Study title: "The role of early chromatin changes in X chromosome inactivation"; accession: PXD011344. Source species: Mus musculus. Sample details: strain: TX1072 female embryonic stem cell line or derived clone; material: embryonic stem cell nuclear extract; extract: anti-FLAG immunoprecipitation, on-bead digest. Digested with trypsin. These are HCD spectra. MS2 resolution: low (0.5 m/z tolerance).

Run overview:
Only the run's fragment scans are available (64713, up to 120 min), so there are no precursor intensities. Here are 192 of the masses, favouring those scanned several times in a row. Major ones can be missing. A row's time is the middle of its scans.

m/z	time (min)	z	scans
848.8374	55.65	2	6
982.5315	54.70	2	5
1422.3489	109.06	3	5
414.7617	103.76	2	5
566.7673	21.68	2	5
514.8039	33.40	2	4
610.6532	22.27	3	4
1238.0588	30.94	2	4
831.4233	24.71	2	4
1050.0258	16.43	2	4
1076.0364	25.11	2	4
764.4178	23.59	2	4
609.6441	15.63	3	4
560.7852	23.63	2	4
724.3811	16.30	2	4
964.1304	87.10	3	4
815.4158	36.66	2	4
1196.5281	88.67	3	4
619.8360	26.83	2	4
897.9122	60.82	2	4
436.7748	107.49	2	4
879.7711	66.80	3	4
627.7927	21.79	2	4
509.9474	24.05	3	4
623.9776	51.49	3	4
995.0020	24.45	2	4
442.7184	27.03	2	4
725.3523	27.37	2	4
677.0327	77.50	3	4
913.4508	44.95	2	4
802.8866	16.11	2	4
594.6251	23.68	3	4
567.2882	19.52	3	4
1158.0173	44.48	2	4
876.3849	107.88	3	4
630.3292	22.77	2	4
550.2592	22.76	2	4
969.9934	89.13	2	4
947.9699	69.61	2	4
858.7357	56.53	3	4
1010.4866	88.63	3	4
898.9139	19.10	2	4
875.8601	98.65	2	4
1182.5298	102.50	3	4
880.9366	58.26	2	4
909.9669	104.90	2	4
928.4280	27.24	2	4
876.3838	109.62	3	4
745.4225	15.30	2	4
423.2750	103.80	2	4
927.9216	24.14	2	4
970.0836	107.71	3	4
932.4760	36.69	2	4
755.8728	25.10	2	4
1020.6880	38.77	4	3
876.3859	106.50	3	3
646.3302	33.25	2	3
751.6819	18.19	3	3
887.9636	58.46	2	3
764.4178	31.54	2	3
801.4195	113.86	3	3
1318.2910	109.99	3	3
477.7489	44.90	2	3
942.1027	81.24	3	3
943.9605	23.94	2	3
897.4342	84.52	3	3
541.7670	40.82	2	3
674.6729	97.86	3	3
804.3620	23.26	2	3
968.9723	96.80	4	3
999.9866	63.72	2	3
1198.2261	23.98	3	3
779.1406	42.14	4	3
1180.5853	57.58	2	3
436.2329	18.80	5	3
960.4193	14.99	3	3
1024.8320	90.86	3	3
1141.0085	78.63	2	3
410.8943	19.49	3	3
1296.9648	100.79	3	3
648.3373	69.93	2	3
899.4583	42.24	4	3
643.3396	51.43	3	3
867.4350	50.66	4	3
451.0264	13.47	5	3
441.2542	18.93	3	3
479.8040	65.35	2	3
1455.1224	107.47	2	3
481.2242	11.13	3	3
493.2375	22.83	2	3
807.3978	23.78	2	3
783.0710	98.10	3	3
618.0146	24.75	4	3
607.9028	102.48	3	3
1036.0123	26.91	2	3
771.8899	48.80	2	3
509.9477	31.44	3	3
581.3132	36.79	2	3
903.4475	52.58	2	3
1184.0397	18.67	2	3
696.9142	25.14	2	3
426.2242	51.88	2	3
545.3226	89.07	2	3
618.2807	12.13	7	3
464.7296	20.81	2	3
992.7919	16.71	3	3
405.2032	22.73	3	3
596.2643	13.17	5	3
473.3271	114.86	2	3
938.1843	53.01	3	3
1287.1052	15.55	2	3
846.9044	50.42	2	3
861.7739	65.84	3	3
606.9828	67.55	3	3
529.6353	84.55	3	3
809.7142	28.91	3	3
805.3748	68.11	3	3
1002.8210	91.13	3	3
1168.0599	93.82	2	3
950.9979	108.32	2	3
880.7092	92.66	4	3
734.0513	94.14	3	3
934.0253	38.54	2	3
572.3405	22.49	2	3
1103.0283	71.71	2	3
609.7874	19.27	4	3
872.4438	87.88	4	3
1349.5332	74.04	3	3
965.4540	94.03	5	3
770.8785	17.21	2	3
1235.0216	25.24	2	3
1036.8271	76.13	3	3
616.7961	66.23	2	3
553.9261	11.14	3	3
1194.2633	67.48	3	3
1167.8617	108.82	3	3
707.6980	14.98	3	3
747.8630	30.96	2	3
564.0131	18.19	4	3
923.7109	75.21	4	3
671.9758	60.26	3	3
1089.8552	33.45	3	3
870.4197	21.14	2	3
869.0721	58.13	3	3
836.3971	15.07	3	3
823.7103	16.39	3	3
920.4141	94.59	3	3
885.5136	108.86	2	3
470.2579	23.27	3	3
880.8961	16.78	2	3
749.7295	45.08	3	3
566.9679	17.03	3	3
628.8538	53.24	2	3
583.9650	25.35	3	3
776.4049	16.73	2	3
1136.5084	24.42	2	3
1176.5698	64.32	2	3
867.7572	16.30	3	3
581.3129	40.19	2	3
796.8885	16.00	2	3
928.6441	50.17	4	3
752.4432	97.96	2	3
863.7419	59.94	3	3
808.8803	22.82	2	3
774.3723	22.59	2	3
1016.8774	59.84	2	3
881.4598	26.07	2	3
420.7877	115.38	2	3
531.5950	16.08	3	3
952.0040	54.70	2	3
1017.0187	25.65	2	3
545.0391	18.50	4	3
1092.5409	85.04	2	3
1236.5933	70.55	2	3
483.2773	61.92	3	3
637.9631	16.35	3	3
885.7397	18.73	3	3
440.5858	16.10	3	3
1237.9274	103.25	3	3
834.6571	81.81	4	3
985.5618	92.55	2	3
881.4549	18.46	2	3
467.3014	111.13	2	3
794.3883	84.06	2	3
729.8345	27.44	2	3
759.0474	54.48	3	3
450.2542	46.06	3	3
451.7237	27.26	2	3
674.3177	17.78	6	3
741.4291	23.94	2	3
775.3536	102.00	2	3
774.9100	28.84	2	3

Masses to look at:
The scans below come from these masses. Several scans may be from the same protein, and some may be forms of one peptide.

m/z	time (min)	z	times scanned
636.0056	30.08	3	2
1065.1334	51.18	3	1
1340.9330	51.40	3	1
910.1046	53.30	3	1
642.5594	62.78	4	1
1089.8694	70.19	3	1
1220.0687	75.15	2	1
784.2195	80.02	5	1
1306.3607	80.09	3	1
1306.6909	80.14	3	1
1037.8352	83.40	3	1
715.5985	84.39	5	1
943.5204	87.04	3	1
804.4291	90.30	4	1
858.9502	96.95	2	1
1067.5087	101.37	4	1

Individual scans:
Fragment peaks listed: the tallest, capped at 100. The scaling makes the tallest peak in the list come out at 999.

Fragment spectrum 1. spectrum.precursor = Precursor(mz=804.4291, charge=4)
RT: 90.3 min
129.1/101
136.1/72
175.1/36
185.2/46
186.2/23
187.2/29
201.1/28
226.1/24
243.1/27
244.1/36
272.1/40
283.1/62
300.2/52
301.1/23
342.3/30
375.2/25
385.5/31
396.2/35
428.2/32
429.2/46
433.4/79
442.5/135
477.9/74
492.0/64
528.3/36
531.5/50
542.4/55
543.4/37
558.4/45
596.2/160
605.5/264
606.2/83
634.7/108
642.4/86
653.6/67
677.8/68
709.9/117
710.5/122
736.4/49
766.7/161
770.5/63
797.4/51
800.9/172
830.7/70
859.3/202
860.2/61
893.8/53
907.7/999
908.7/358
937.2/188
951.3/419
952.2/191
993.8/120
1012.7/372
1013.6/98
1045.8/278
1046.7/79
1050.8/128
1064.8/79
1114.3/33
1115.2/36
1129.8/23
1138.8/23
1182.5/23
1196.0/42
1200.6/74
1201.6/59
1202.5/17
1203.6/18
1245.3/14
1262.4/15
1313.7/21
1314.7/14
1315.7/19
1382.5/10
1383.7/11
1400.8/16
Candidates: {"IGELEVGQMENISPGQIIDEPIRPVNIPR picked at isotope +1": "likely, 70%", "IGELEVGQMENISPGQIIDEPIRPVN(deam)IPR": "long shot, 5%", "IGELEVGQMENISPGQ(deam)IIDEPIRPVNIPR": "long shot, 5%"}
Explained peaks under the best match:
mz,ion
175.1,y1
300.2,b3
531.5,y9(2+)
542.4,b5
596.2,y10(2+)
605.5,y16(3+)
634.7,y17(3+)
653.6,y11(2+)
709.9,y12(2+)
766.7,y13(2+)
830.7,y14(2+)
859.3,y15(2+)
907.7,y16(2+)
951.3,y17(2+)
1012.7,b19(2+)
1064.8,y19(2+)
1200.6,b11
1201.6,b11 isotope
1313.7,b12
1314.7,b12 isotope

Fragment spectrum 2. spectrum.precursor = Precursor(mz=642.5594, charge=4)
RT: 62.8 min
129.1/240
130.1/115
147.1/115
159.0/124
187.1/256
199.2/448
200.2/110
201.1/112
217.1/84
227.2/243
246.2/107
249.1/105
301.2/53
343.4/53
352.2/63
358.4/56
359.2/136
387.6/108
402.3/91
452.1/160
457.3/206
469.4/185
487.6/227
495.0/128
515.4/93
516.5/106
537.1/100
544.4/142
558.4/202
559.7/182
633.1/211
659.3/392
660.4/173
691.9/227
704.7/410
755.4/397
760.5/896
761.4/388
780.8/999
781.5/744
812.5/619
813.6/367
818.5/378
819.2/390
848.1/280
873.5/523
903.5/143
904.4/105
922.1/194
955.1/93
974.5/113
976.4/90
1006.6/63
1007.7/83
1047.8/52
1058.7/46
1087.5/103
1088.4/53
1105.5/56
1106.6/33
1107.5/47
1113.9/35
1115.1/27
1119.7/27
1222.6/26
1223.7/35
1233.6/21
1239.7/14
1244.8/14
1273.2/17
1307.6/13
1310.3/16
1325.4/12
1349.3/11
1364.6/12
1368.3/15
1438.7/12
Candidates: {"KKTDDDAEAICS(-h2o)M(ox)CNALTTAQIVK": "very likely, 85%"}
Explained peaks:
mz,ion
129.1,y1-H2O or b2(2+)
147.1,y1
246.2,y2
352.2,b6(2+)
358.4,b3
359.2,y3
387.6,b7(2+)
452.1,b8(2+)
487.6,b9(2+)
544.4,b10(2+)
558.4,y5
659.3,y6
660.4,y6 isotope
755.4,b14(2+)
760.5,y7
761.4,y7 isotope
812.5,b15(2+)
848.1,b16(2+)
873.5,y8
903.5,b8
955.1,b18(2+)
974.5,b9
1058.7,y10
1087.5,b10
1088.4,b10 isotope

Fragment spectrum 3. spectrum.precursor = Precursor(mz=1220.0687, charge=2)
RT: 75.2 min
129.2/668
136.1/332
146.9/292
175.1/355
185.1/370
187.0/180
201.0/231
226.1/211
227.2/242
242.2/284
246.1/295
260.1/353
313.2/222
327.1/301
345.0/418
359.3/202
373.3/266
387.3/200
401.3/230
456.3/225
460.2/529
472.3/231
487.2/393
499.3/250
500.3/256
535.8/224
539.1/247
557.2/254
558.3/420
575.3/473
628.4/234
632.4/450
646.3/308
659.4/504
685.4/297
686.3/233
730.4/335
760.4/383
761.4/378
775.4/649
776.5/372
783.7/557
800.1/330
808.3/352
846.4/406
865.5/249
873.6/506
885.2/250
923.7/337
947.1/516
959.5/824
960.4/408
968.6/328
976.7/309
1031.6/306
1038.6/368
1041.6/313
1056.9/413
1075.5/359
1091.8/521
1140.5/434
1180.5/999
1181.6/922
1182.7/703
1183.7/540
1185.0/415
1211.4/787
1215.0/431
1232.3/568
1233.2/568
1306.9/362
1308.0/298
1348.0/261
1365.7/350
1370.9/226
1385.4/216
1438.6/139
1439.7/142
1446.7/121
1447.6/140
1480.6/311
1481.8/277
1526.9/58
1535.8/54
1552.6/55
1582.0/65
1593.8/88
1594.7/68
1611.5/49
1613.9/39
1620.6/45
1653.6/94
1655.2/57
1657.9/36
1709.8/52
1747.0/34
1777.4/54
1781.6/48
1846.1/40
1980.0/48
Compared with scan 2, the neutral mass is about 128.09 Da lighter. Shared peaks include scan 2's y1, y2, y3, y5, y6, y7 and y8. Shifted by that mass: scan 2's b8 to 775.4 (b7 here), b9 to 846.4 (b8 here), b10 to 959.5 (b9 here).
Candidates: {"KTDDDAEAICS(-h2o)M(ox)CNALTTAQIVK": "very likely, 85%"}
Explained peaks:
mz,ion
129.2,y1-H2O
146.9,y1
246.1,y2
327.1,b3-H2O
345.0,b3
359.3,y3
460.2,b4
487.2,y4
557.2,b5-H2O
558.3,y5
575.3,b5
628.4,b6-H2O
646.3,b6
659.4,y6
760.4,y7
775.4,b7
776.5,b7 isotope
846.4,b8
873.6,y8
959.5,b9
960.4,b9 isotope
1211.4,precursor-H2O(2+)
1480.6,y14
1481.8,y14 isotope
1593.8,y15
1594.7,y15 isotope
1980.0,y19

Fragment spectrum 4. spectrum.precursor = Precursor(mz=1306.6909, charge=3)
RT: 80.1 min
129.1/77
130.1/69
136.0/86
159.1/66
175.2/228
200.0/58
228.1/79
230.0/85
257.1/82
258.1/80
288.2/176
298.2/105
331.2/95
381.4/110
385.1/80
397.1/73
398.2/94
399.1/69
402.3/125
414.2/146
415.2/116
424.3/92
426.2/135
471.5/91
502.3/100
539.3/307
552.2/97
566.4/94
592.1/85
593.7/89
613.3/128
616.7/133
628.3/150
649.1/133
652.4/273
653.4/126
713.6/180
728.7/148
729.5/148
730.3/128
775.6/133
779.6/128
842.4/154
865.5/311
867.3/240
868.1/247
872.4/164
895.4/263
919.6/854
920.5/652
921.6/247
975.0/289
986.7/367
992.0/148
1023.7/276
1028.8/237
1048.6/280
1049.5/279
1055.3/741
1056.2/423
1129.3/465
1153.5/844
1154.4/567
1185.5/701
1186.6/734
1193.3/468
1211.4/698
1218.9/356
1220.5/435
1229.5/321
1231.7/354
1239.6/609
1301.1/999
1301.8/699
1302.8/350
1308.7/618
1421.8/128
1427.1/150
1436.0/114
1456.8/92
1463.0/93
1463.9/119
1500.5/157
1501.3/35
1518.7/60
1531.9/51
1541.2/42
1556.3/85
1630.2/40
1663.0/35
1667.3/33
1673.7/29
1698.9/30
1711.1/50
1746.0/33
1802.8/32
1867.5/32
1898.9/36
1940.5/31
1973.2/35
Candidates: {"TGELPHLRN(deam)PDILVGENDLTALSYLHEPAVLHNLR": "toss-up, 55%", "TGELPHLRNPDILVGEN(deam)DLTALSYLHEPAVLHNLR": "long shot, 15%"}
The site of the modification is ambiguous.
Explained peaks under the best match:
mz,ion
136.0,Imm-Y
159.1,b2
175.2,y1
288.2,y2 or b3
402.3,y3
539.3,y4
616.7,b11(2+)
652.4,y5
653.4,y5 isotope
729.5,b13(2+) or b20(3+)
867.3,y15(2+)
872.4,b16(2+)
919.6,y8
986.7,b18(2+)
1048.6,y9
1129.3,b21(2+)
1153.5,y20(2+)
1185.5,y10
1211.4,y32(3+) or b33(3+)
1229.5,b23(2+)
1301.1,precursor-H2O(3+)
1301.8,b24-H2O(2+)
1427.1,b26-H2O(2+) or b26-NH3(2+)
1436.0,b26(2+)
1500.5,b27(2+)
1531.9,y13-NH3
1711.1,y30(2+)

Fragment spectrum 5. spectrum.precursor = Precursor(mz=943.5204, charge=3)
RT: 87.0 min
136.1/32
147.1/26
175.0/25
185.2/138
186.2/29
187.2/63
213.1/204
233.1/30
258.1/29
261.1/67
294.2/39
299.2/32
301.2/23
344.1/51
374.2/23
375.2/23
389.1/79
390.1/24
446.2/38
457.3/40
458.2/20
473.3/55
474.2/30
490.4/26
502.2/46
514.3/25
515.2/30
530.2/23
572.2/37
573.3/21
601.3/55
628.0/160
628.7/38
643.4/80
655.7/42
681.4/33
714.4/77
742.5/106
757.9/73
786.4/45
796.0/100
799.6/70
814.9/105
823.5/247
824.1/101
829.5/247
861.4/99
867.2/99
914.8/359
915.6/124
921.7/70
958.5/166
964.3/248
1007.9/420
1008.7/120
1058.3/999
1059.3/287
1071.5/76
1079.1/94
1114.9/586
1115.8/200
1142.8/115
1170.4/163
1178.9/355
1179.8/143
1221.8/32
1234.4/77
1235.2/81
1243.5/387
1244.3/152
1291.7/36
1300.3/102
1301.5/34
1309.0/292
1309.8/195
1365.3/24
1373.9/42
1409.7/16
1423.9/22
Candidates: {"VLMEQLTSVSEELDVRKEEVLILR": "near certain, 99%"}
Explained peaks:
mz,ion
175.0,y1
185.2,a2
213.1,b2
344.1,b3
473.3,b4
514.3,y4
601.3,b5
628.0,y10(2+)
643.4,y16(3+)
714.4,b6
742.5,y6
914.8,y15(2+)
964.3,y16(2+)
1007.9,y17(2+)
1058.3,y18(2+)
1071.5,b10-NH3
1114.9,y19(2+)
1178.9,y20(2+)
1243.5,y21(2+)
1309.0,y22(2+)
1365.3,y23(2+)

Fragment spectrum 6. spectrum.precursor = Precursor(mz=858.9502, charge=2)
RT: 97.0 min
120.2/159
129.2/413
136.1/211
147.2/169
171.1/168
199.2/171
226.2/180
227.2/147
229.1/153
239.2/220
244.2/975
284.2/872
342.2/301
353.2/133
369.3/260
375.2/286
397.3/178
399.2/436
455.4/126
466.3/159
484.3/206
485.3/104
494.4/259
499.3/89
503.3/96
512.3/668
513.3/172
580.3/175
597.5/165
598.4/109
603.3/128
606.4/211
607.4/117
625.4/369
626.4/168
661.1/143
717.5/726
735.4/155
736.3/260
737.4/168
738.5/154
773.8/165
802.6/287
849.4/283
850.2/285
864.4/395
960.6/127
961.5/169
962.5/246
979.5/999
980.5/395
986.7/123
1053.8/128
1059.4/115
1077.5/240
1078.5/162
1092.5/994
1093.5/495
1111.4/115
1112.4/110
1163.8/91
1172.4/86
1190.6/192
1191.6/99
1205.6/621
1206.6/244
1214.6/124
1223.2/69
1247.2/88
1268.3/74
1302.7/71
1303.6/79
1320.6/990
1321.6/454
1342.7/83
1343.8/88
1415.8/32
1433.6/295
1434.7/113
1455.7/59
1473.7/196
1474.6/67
Candidates: {"LGILDLLDEECKMPK": "near certain, 99%"}
Explained peaks:
mz,ion
129.2,y1-H2O
147.2,y1
171.1,b2
226.2,y2-H2O
244.2,y2
284.2,b3
369.3,a4
375.2,y3
397.3,b4
484.3,a5
494.4,b5-H2O
503.3,y4
512.3,b5
513.3,b5 isotope
597.5,a6
603.3,y10(2+)
606.4,y5
625.4,b6
626.4,b6 isotope
717.5,y12(2+)
735.4,y6
773.8,y13(2+)
802.6,y14(2+)
850.2,precursor-H2O(2+)
864.4,y7
979.5,y8
980.5,y8 isotope
1092.5,y9
1093.5,y9 isotope
1205.6,y10
1206.6,y10 isotope
1214.6,b11
1302.7,y11-H2O
1303.6,y11-NH3
1320.6,y11
1321.6,y11 isotope
1342.7,b12
1415.8,y12-H2O
1433.6,y12
1434.7,y12 isotope
1455.7,b13-H2O
1473.7,b13
1474.6,b13 isotope

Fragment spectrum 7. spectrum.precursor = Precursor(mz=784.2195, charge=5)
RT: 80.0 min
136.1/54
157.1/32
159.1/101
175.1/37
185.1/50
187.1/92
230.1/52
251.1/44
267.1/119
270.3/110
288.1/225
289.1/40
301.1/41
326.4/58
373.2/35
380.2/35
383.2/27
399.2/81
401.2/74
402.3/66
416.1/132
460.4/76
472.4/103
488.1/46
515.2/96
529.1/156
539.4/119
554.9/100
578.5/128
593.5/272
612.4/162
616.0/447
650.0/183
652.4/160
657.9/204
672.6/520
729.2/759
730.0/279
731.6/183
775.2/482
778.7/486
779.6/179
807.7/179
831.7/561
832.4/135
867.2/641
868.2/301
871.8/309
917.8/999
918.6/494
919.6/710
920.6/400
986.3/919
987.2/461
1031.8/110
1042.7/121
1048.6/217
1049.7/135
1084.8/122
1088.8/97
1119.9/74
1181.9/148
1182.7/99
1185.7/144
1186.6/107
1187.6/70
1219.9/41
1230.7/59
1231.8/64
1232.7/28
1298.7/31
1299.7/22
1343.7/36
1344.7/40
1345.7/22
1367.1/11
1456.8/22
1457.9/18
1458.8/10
Candidates: {"TGELPHLRNPDILVGENDLTALSYLHEPAVLHNLR": "near certain, 98%"}
Explained peaks:
mz,ion
136.1,Imm-Y
157.1,y1-H2O
159.1,b2
175.1,y1
288.1,y2 or b3
373.2,a4
383.2,b4-H2O
401.2,b4
460.4,y8(2+)
539.4,y4
593.5,y10(2+)
616.0,b11(2+)
650.0,y11(2+) or y17(3+)
652.4,y5
657.9,b18(3+)
672.6,b12(2+)
729.2,b13(2+) or b20(3+)
731.6,y12(2+)
775.2,y13(2+)
778.7,b14(2+)
831.7,y14(2+)
867.2,y15(2+)
871.8,b16(2+)
917.8,y16(2+)
919.6,y8
920.6,y8 isotope
986.3,b18(2+)
1031.8,y18(2+)
1042.7,b19(2+)
1048.6,y9
1049.7,y9 isotope
1088.8,y19(2+)
1181.9,y21(2+)
1185.7,y10
1186.6,y10 isotope
1230.7,b11
1298.7,y11
1299.7,y11 isotope
1343.7,b12
1344.7,y24(2+)
1456.8,b13
1457.9,b13 isotope

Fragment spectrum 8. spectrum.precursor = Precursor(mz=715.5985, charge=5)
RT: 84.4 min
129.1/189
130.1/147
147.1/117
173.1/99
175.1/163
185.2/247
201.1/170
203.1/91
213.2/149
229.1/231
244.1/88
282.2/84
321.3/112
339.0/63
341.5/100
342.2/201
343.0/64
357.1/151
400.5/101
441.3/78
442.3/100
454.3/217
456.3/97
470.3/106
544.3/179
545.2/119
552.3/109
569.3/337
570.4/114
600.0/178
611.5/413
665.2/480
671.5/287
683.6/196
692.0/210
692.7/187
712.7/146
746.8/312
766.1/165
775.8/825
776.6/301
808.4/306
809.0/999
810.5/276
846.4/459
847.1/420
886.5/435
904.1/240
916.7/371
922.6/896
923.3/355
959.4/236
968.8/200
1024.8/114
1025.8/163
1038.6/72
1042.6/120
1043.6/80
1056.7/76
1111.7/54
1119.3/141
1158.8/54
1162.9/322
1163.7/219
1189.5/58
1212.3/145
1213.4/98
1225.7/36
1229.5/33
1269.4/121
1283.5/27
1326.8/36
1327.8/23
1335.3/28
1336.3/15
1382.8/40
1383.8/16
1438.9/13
Candidates: {"VLENILQPMIVSGMLEHETIQGVSGVKPTGLRK": "near certain, 99%"}
Explained peaks:
mz,ion
129.1,y1-H2O
147.1,y1
185.2,a2
213.2,b2
342.2,b3
400.5,y7(2+)
456.3,b4
552.3,b5-NH3
569.3,b5
570.4,b5 isotope
600.0,y12(2+)
671.5,y6
746.8,y21(3+)
775.8,y22(3+)
808.4,y23(3+)
810.5,b7
846.4,y24(3+)
904.1,y17(2+)
922.6,y26(3+)
968.8,y18(2+) or b27(3+)
1038.6,b9
1042.6,y10
1043.6,y10 isotope
1119.3,y21(2+)
1162.9,y22(2+)
1212.3,y23(2+)
1326.8,y13
1327.8,y13 isotope
1382.8,y26(2+)

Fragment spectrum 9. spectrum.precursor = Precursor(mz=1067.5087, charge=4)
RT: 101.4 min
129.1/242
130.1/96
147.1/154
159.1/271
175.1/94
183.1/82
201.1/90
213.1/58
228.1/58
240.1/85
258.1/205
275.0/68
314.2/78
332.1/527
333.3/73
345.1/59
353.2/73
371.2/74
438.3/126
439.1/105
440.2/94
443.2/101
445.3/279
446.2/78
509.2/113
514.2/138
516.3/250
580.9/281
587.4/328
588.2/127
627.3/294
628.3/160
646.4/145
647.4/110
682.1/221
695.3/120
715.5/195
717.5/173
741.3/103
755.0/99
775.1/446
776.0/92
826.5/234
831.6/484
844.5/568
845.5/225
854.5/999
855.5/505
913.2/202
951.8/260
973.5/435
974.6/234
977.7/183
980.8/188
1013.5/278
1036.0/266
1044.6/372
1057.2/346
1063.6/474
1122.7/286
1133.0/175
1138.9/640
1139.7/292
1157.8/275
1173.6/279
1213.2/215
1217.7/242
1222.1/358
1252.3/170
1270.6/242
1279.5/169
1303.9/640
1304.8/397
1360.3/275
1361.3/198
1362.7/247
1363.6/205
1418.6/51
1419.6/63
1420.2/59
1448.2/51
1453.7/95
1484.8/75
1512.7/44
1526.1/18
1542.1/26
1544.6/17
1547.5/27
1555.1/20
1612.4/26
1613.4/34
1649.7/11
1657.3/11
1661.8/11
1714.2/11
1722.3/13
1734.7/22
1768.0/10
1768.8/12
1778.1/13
Candidates: {"KVPDTEALPPQDAWLYEAGDSLHSCLEGAEAEEQAALGQK": "near certain, 99%"}
Explained peaks:
mz,ion
129.1,y1-H2O
147.1,y1
159.1,Imm-W
228.1,b2
314.2,y3-H2O
332.1,y3
371.2,b7(2+)
445.3,y4
446.2,y4 isotope
516.3,y5
587.4,y6
588.2,y6 isotope
646.4,b12(2+)
682.1,b13(2+)
715.5,y7
741.3,b7
775.1,b14(2+)
826.5,y8-H2O or a8
831.6,b15(2+)
844.5,y8
845.5,y8 isotope
854.5,b8
855.5,b8 isotope
913.2,b16(2+)
973.5,y9
974.6,y9 isotope
977.7,b17(2+)
1036.0,y20(2+)
1044.6,y10
1138.9,y32(3+)
1157.8,y23(2+)
1173.6,y11
1213.2,y24-H2O(2+)
1222.1,y24(2+)
1303.9,y25(2+)
1360.3,y26(2+)
1362.7,b13 or b25(2+)
1453.7,y27(2+)
1512.7,b28(2+)
1612.4,b30(2+)
1661.8,b15

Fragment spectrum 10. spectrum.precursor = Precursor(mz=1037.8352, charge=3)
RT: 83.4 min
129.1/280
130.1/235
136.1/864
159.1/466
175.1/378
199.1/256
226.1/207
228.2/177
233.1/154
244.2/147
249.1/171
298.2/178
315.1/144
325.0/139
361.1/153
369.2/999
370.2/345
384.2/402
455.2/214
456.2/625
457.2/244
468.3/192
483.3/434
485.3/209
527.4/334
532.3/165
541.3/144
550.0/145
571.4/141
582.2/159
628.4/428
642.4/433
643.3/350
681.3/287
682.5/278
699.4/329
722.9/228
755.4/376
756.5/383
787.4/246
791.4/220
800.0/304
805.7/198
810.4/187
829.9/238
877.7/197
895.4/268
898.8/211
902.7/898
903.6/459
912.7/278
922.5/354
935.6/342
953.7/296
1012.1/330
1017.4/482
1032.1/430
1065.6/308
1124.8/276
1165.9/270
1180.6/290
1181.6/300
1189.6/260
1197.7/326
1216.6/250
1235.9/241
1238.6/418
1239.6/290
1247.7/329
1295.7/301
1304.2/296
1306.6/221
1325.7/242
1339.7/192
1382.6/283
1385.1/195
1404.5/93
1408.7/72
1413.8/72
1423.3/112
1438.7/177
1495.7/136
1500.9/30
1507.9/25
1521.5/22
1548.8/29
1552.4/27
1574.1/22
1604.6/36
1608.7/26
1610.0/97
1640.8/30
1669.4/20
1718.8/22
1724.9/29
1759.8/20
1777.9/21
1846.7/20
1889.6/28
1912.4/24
Candidates: {"VVANVSEPETQYSVLNSNDYFIDASPPR": "near certain, 98%"}
Explained peaks:
mz,ion
136.1,Imm-Y
175.1,y1
199.1,b2
369.2,y3
370.2,y3 isotope
384.2,b4
456.2,y4
457.2,y4 isotope
483.3,b5
527.4,y5
642.4,y6
681.3,b7-H2O
699.4,b7
755.4,y7
800.0,b15-H2O(2+)
1032.1,precursor-H2O(3+)
1065.6,y9
1180.6,y10
1235.9,b22(2+)
1306.6,y23-NH3(2+) or y23-H2O(2+)
1495.7,y13
1608.7,y14
1777.9,y16-NH3

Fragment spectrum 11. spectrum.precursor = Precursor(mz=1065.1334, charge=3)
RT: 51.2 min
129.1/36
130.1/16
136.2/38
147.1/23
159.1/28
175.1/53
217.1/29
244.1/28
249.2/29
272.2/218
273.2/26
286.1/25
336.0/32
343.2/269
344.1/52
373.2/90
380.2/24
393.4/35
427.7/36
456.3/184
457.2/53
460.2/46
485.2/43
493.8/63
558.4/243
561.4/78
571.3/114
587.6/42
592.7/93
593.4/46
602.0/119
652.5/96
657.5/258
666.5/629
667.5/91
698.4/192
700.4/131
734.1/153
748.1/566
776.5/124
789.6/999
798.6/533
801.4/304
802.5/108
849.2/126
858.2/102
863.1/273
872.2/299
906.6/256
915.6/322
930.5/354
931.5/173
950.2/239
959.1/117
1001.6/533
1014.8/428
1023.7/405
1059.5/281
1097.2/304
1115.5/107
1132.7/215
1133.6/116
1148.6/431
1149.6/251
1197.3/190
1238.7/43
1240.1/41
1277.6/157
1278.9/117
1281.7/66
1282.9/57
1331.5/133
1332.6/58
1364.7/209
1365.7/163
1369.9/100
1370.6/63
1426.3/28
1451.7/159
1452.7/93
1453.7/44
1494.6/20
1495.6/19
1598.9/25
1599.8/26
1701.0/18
Candidates: {"RTDSTHSSNESEYTFSSEFAETEDIAPR": "near certain, 99%"}
Explained peaks:
mz,ion
129.1,a1
136.2,Imm-Y
175.1,y1
272.2,y2
286.1,y5(2+)
343.2,y3
373.2,b3
393.4,b7(2+)
456.3,y4
457.2,y4 isotope
460.2,b4
493.8,b9(2+)
558.4,b10(2+)
561.4,b5
571.3,y5
602.0,b11(2+)
666.5,b12(2+)
698.4,b6
700.4,y6
748.1,b13(2+)
789.6,b14-H2O(2+)
798.6,b14(2+)
801.4,y7
802.5,y7 isotope
863.1,b15-H2O(2+)
872.2,b15(2+)
915.6,b16(2+)
930.5,y8
931.5,y8 isotope
959.1,b17(2+)
1001.6,y9
1023.7,b18(2+)
1059.5,precursor-H2O(3+)
1097.2,b19(2+)
1115.5,b10
1132.7,b20(2+)
1148.6,y10
1149.6,y10 isotope
1197.3,b21(2+)
1238.7,b22-H2O(2+)
1277.6,y11
1331.5,b12
1332.6,b12 isotope
1364.7,y12
1365.7,y12 isotope
1369.9,b24(2+)
1426.3,b25(2+)
1451.7,y13
1452.7,y13 isotope
1494.6,b13
1495.6,b13 isotope
1598.9,y14
1599.8,y14 isotope

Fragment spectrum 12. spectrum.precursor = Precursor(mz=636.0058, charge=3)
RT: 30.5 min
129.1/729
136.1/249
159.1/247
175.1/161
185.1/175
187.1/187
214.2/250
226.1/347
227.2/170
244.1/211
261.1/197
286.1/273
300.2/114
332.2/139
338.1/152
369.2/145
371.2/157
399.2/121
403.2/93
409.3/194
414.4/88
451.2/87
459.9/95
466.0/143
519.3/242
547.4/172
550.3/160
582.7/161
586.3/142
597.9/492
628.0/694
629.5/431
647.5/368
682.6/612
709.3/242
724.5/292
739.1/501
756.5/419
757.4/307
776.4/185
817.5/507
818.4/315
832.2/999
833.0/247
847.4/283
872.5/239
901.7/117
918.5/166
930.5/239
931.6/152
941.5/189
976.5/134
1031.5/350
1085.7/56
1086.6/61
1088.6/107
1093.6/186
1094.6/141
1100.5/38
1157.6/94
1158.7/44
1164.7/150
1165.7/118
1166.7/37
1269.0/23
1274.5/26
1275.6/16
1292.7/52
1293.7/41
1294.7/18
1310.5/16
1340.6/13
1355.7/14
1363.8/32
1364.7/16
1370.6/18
Candidates: {"DKGEIAQAYIGLKETNR": "near certain, 99%"}
Explained peaks:
mz,ion
136.1,Imm-Y
175.1,y1
226.1,b2-H2O
244.1,b2
409.3,y7(2+)
466.0,y8(2+)
519.3,y4
547.4,y9(2+)
582.7,y10(2+)
586.3,a6
597.9,y16(3+)
647.5,y5
682.6,y12(2+)
724.5,b7-H2O
739.1,y13(2+)
817.5,y7
818.4,y7 isotope
832.2,y15(2+)
930.5,y8
931.6,y8 isotope
976.5,b9
1093.6,y9
1094.6,y9 isotope
1164.7,y10
1165.7,y10 isotope
1292.7,y11
1293.7,y11 isotope
1363.8,y12
1364.7,y12 isotope

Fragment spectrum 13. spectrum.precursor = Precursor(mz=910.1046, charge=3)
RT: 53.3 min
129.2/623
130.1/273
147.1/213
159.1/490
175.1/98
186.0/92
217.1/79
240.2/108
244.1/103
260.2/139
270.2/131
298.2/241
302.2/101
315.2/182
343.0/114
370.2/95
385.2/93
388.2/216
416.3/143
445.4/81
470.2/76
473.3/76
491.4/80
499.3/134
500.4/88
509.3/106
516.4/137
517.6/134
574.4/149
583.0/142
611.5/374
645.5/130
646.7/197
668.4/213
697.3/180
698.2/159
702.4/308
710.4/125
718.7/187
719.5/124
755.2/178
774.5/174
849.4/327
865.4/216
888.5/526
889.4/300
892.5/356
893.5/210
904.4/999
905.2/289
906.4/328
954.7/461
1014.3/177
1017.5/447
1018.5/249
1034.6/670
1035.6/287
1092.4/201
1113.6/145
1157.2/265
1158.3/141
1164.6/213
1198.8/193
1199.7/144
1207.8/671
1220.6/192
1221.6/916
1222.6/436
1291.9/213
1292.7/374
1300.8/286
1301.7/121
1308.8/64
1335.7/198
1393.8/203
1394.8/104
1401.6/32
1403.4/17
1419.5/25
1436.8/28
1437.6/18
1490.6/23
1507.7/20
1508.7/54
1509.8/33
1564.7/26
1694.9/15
Candidates: {"KWTGTQFGQWDTAGFENEEQKLK": "near certain, 99%"}
Explained peaks:
mz,ion
129.2,y1-H2O
147.1,y1
159.1,Imm-W
260.2,y2
298.2,b2-NH3
315.2,b2
370.2,y3-H2O
388.2,y3 or a3
416.3,b3
473.3,b4
499.3,y4-NH3
516.4,y4
574.4,b5
583.0,y9(2+)
611.5,y10(2+)
645.5,y5
646.7,y11(2+)
668.4,b11(2+)
697.3,y12(2+)
702.4,b6
755.2,y13(2+)
774.5,y6
849.4,b7
888.5,y7
889.4,y7 isotope
904.4,precursor-H2O(3+)
906.4,b8
1014.3,y17(2+)
1017.5,y8
1018.5,y8 isotope
1034.6,b9
1035.6,b9 isotope
1157.2,y20(2+)
1164.6,y9
1198.8,y21-H2O(2+)
1207.8,y21(2+)
1220.6,b10
1221.6,y10
1222.6,y10 isotope
1291.9,b22(2+) or y22-H2O(2+)
1292.7,y11
1300.8,y22(2+)
1335.7,b11
1393.8,y12
1394.8,y12 isotope
1436.8,b12
1507.7,b13
1508.7,y13
1509.8,y13 isotope
1564.7,b14
1694.9,y14

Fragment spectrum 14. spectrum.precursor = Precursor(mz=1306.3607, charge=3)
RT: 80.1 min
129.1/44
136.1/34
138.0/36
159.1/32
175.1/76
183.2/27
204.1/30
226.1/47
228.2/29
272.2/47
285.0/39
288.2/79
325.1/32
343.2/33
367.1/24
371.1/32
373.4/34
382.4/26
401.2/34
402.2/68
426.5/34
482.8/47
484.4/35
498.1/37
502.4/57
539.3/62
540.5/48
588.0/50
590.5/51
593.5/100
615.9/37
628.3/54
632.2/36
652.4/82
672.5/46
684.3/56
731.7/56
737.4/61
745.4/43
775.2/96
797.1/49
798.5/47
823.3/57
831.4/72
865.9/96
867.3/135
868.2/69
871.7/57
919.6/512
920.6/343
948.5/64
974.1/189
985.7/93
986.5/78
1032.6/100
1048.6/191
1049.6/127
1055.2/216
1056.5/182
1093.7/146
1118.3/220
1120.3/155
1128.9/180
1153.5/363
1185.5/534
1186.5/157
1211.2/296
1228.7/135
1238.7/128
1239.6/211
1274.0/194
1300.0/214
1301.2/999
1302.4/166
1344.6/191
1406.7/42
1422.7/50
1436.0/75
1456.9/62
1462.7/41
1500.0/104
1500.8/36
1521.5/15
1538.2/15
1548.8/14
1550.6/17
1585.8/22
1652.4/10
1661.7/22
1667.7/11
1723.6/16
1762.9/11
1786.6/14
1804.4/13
Same neutral mass as scan 7, in a different charge state and at about the same time. The peaks in common include that scan's y8, y9, y10, y10(2+), y13(2+), y14(2+), y15(2+) and y24(2+).
Candidates: {"TGELPHLRNPDILVGENDLTALSYLHEPAVLHNLR": "near certain, 98%"}
Explained peaks:
mz,ion
136.1,Imm-Y
159.1,b2
175.1,y1
401.2,b4
402.2,y3
539.3,y4
593.5,y10(2+)
615.9,b11(2+)
652.4,y5
672.5,b12(2+)
775.2,y13(2+)
831.4,y14(2+)
867.3,y15(2+)
871.7,b16(2+)
919.6,y8
920.6,y8 isotope
974.1,y17(2+)
985.7,b18(2+)
1032.6,b28(3+)
1048.6,y9
1049.6,y9 isotope
1056.5,b29(3+)
1128.9,b21(2+)
1153.5,y20(2+)
1185.5,y10
1186.5,y10 isotope
1228.7,b23(2+)
1301.2,b24-H2O(2+)
1344.6,y24(2+)
1456.9,b13
1500.0,b27(2+)
1548.8,y13

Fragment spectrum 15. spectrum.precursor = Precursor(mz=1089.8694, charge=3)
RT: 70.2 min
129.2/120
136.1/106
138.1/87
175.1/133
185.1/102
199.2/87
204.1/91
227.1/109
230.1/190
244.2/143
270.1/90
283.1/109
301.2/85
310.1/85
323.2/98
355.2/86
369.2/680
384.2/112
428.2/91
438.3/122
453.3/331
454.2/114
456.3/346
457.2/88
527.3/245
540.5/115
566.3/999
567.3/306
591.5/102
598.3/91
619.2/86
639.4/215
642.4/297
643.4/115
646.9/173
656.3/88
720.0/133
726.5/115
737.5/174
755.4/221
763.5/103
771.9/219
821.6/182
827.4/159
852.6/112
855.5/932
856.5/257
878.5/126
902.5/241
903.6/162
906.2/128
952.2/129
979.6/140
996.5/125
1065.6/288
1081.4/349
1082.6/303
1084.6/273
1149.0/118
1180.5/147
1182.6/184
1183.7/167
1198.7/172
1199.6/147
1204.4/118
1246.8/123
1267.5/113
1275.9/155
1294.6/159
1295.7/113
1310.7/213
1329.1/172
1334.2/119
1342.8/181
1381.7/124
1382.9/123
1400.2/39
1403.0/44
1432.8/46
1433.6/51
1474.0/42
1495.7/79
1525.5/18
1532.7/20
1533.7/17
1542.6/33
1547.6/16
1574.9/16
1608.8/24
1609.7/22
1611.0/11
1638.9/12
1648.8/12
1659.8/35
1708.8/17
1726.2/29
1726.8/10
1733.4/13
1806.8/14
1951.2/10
Relative to scan 10, the neutral mass is about 156.10 Da heavier. Shared peaks include that scan's y4, y5, y6, y7, y9, y10, y13 and y14. Shifted by that mass: that scan's b2 to 355.2 (b3 here), b4 to 540.5 (b5 here), b5 to 639.4 (b6 here), b7 to 855.5 (b8 here).
Candidates: {"RVVANVSEPETQYSVLNSNDYFIDASPPR": "near certain, 99%"}
Explained peaks:
mz,ion
129.2,a1
136.1,Imm-Y
175.1,y1
185.1,y3(2+)
355.2,b3
369.2,y3
428.2,b8(2+)
438.3,y4-H2O
456.3,y4
457.2,y4 isotope
527.3,y5
540.5,b5
639.4,b6
642.4,y6
643.4,y6 isotope
656.3,b12(2+)
726.5,b7
737.5,b13(2+) or y7-H2O
755.4,y7
771.9,b14-H2O(2+)
821.6,b15-H2O(2+)
855.5,b8
856.5,b8 isotope
902.5,y8
903.6,y8 isotope
979.6,y17(2+)
1065.6,y9
1180.5,y10
1182.6,b11
1294.6,y11
1295.7,y11 isotope
1310.7,b12
1381.7,y12
1495.7,y13
1608.8,y14
1609.7,y14 isotope
1659.8,b15

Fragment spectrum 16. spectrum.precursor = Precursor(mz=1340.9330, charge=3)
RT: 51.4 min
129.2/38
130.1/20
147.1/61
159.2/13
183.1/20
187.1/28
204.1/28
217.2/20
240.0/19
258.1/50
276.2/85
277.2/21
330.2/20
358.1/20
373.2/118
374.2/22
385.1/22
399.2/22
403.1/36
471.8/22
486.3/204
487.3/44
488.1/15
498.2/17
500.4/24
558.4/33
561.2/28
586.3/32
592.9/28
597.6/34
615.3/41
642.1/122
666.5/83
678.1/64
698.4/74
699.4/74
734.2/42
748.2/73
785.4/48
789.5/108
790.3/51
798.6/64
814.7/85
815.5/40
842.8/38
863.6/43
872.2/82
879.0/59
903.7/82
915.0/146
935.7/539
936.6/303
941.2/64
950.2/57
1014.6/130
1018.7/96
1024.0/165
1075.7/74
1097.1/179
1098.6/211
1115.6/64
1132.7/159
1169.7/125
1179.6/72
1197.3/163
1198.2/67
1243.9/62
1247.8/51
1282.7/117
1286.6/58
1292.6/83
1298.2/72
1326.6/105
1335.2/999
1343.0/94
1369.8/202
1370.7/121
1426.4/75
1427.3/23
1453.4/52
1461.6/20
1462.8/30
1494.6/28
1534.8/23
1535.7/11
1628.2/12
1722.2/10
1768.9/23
Candidates: {"RTDSTHSSNESEYTFSSEFAETEDIAPRTEEPIEK picked at isotope +1": "very likely, 85%"}
Explained peaks:
mz,ion
147.1,y1
187.1,b3(2+)
276.2,y2
373.2,b3
374.2,b3 isotope
486.3,y4
487.3,y4 isotope
558.4,b10(2+)
561.2,b5
615.3,y5
642.1,y11(2+)
666.5,b12(2+)
698.4,b6
699.4,y12(2+)
785.4,b7
789.5,b14-H2O(2+)
814.7,y14(2+)
872.2,b15(2+)
879.0,y15(2+)
1014.6,b18-H2O(2+)
1097.1,b19(2+)
1098.6,y9
1115.6,b10
1132.7,b20(2+)
1169.7,y10
1197.3,b21(2+)
1247.8,b22(2+)
1282.7,y11
1369.8,b24(2+)
1426.4,b25(2+)
1494.6,b13

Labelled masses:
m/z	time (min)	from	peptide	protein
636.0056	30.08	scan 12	DKGEIAQAYIGLKETNR	Myo5a
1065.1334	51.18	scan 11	RTDSTHSSNESEYTFSSEFAETEDIAPR	Myo5a
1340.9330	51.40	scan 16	RTDSTHSSNESEYTFSSEFAETEDIAPRTEEPIEK picked at isotope +1	Myo5a
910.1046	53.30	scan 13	KWTGTQFGQWDTAGFENEEQKLK	Knop1
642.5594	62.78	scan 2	KKTDDDAEAICS(-h2o)M(ox)CNALTTAQIVK	Myo5a
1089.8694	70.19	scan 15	RVVANVSEPETQYSVLNSNDYFIDASPPR	Knop1
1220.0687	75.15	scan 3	KTDDDAEAICS(-h2o)M(ox)CNALTTAQIVK	Myo5a
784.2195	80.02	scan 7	TGELPHLRNPDILVGENDLTALSYLHEPAVLHNLR	Myo5a
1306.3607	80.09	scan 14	TGELPHLRNPDILVGENDLTALSYLHEPAVLHNLR	Myo5a
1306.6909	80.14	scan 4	TGELPHLRN(deam)PDILVGENDLTALSYLHEPAVLHNLR (uncertain)	Myo5a, if the peptide is right
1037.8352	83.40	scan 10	VVANVSEPETQYSVLNSNDYFIDASPPR	Knop1
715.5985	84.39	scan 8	VLENILQPMIVSGMLEHETIQGVSGVKPTGLRK	Myo5a
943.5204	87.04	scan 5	VLMEQLTSVSEELDVRKEEVLILR	Myo5a
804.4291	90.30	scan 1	IGELEVGQMENISPGQIIDEPIRPVNIPR picked at isotope +1 (modification uncertain)	Myo5a
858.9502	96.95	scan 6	LGILDLLDEECKMPK	Myo5a
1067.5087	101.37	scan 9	KVPDTEALPPQDAWLYEAGDSLHSCLEGAEAEEQAALGQK	Knop1

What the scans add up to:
- Scans 1, 2, 3, 5, 6, 7, 8, 11, 12, 14 and 16: 10 peptides of Unconventional myosin-Va (Myo5a, Q99104). These scans cover residues 56-90, 503-517, 1112-1146, 1247-1270, 1304-1320, 1438-1466, 1614-1646 and 1756-1779 of its 1853 residues. Scan 4 may belong here too.
- Scans 9, 10, 13 and 15: 4 peptides of Lysine-rich nucleolar protein 1 (Knop1, Q9Z2Q2). These scans cover residues 26-54, 166-205 and 373-395 of its 478 residues.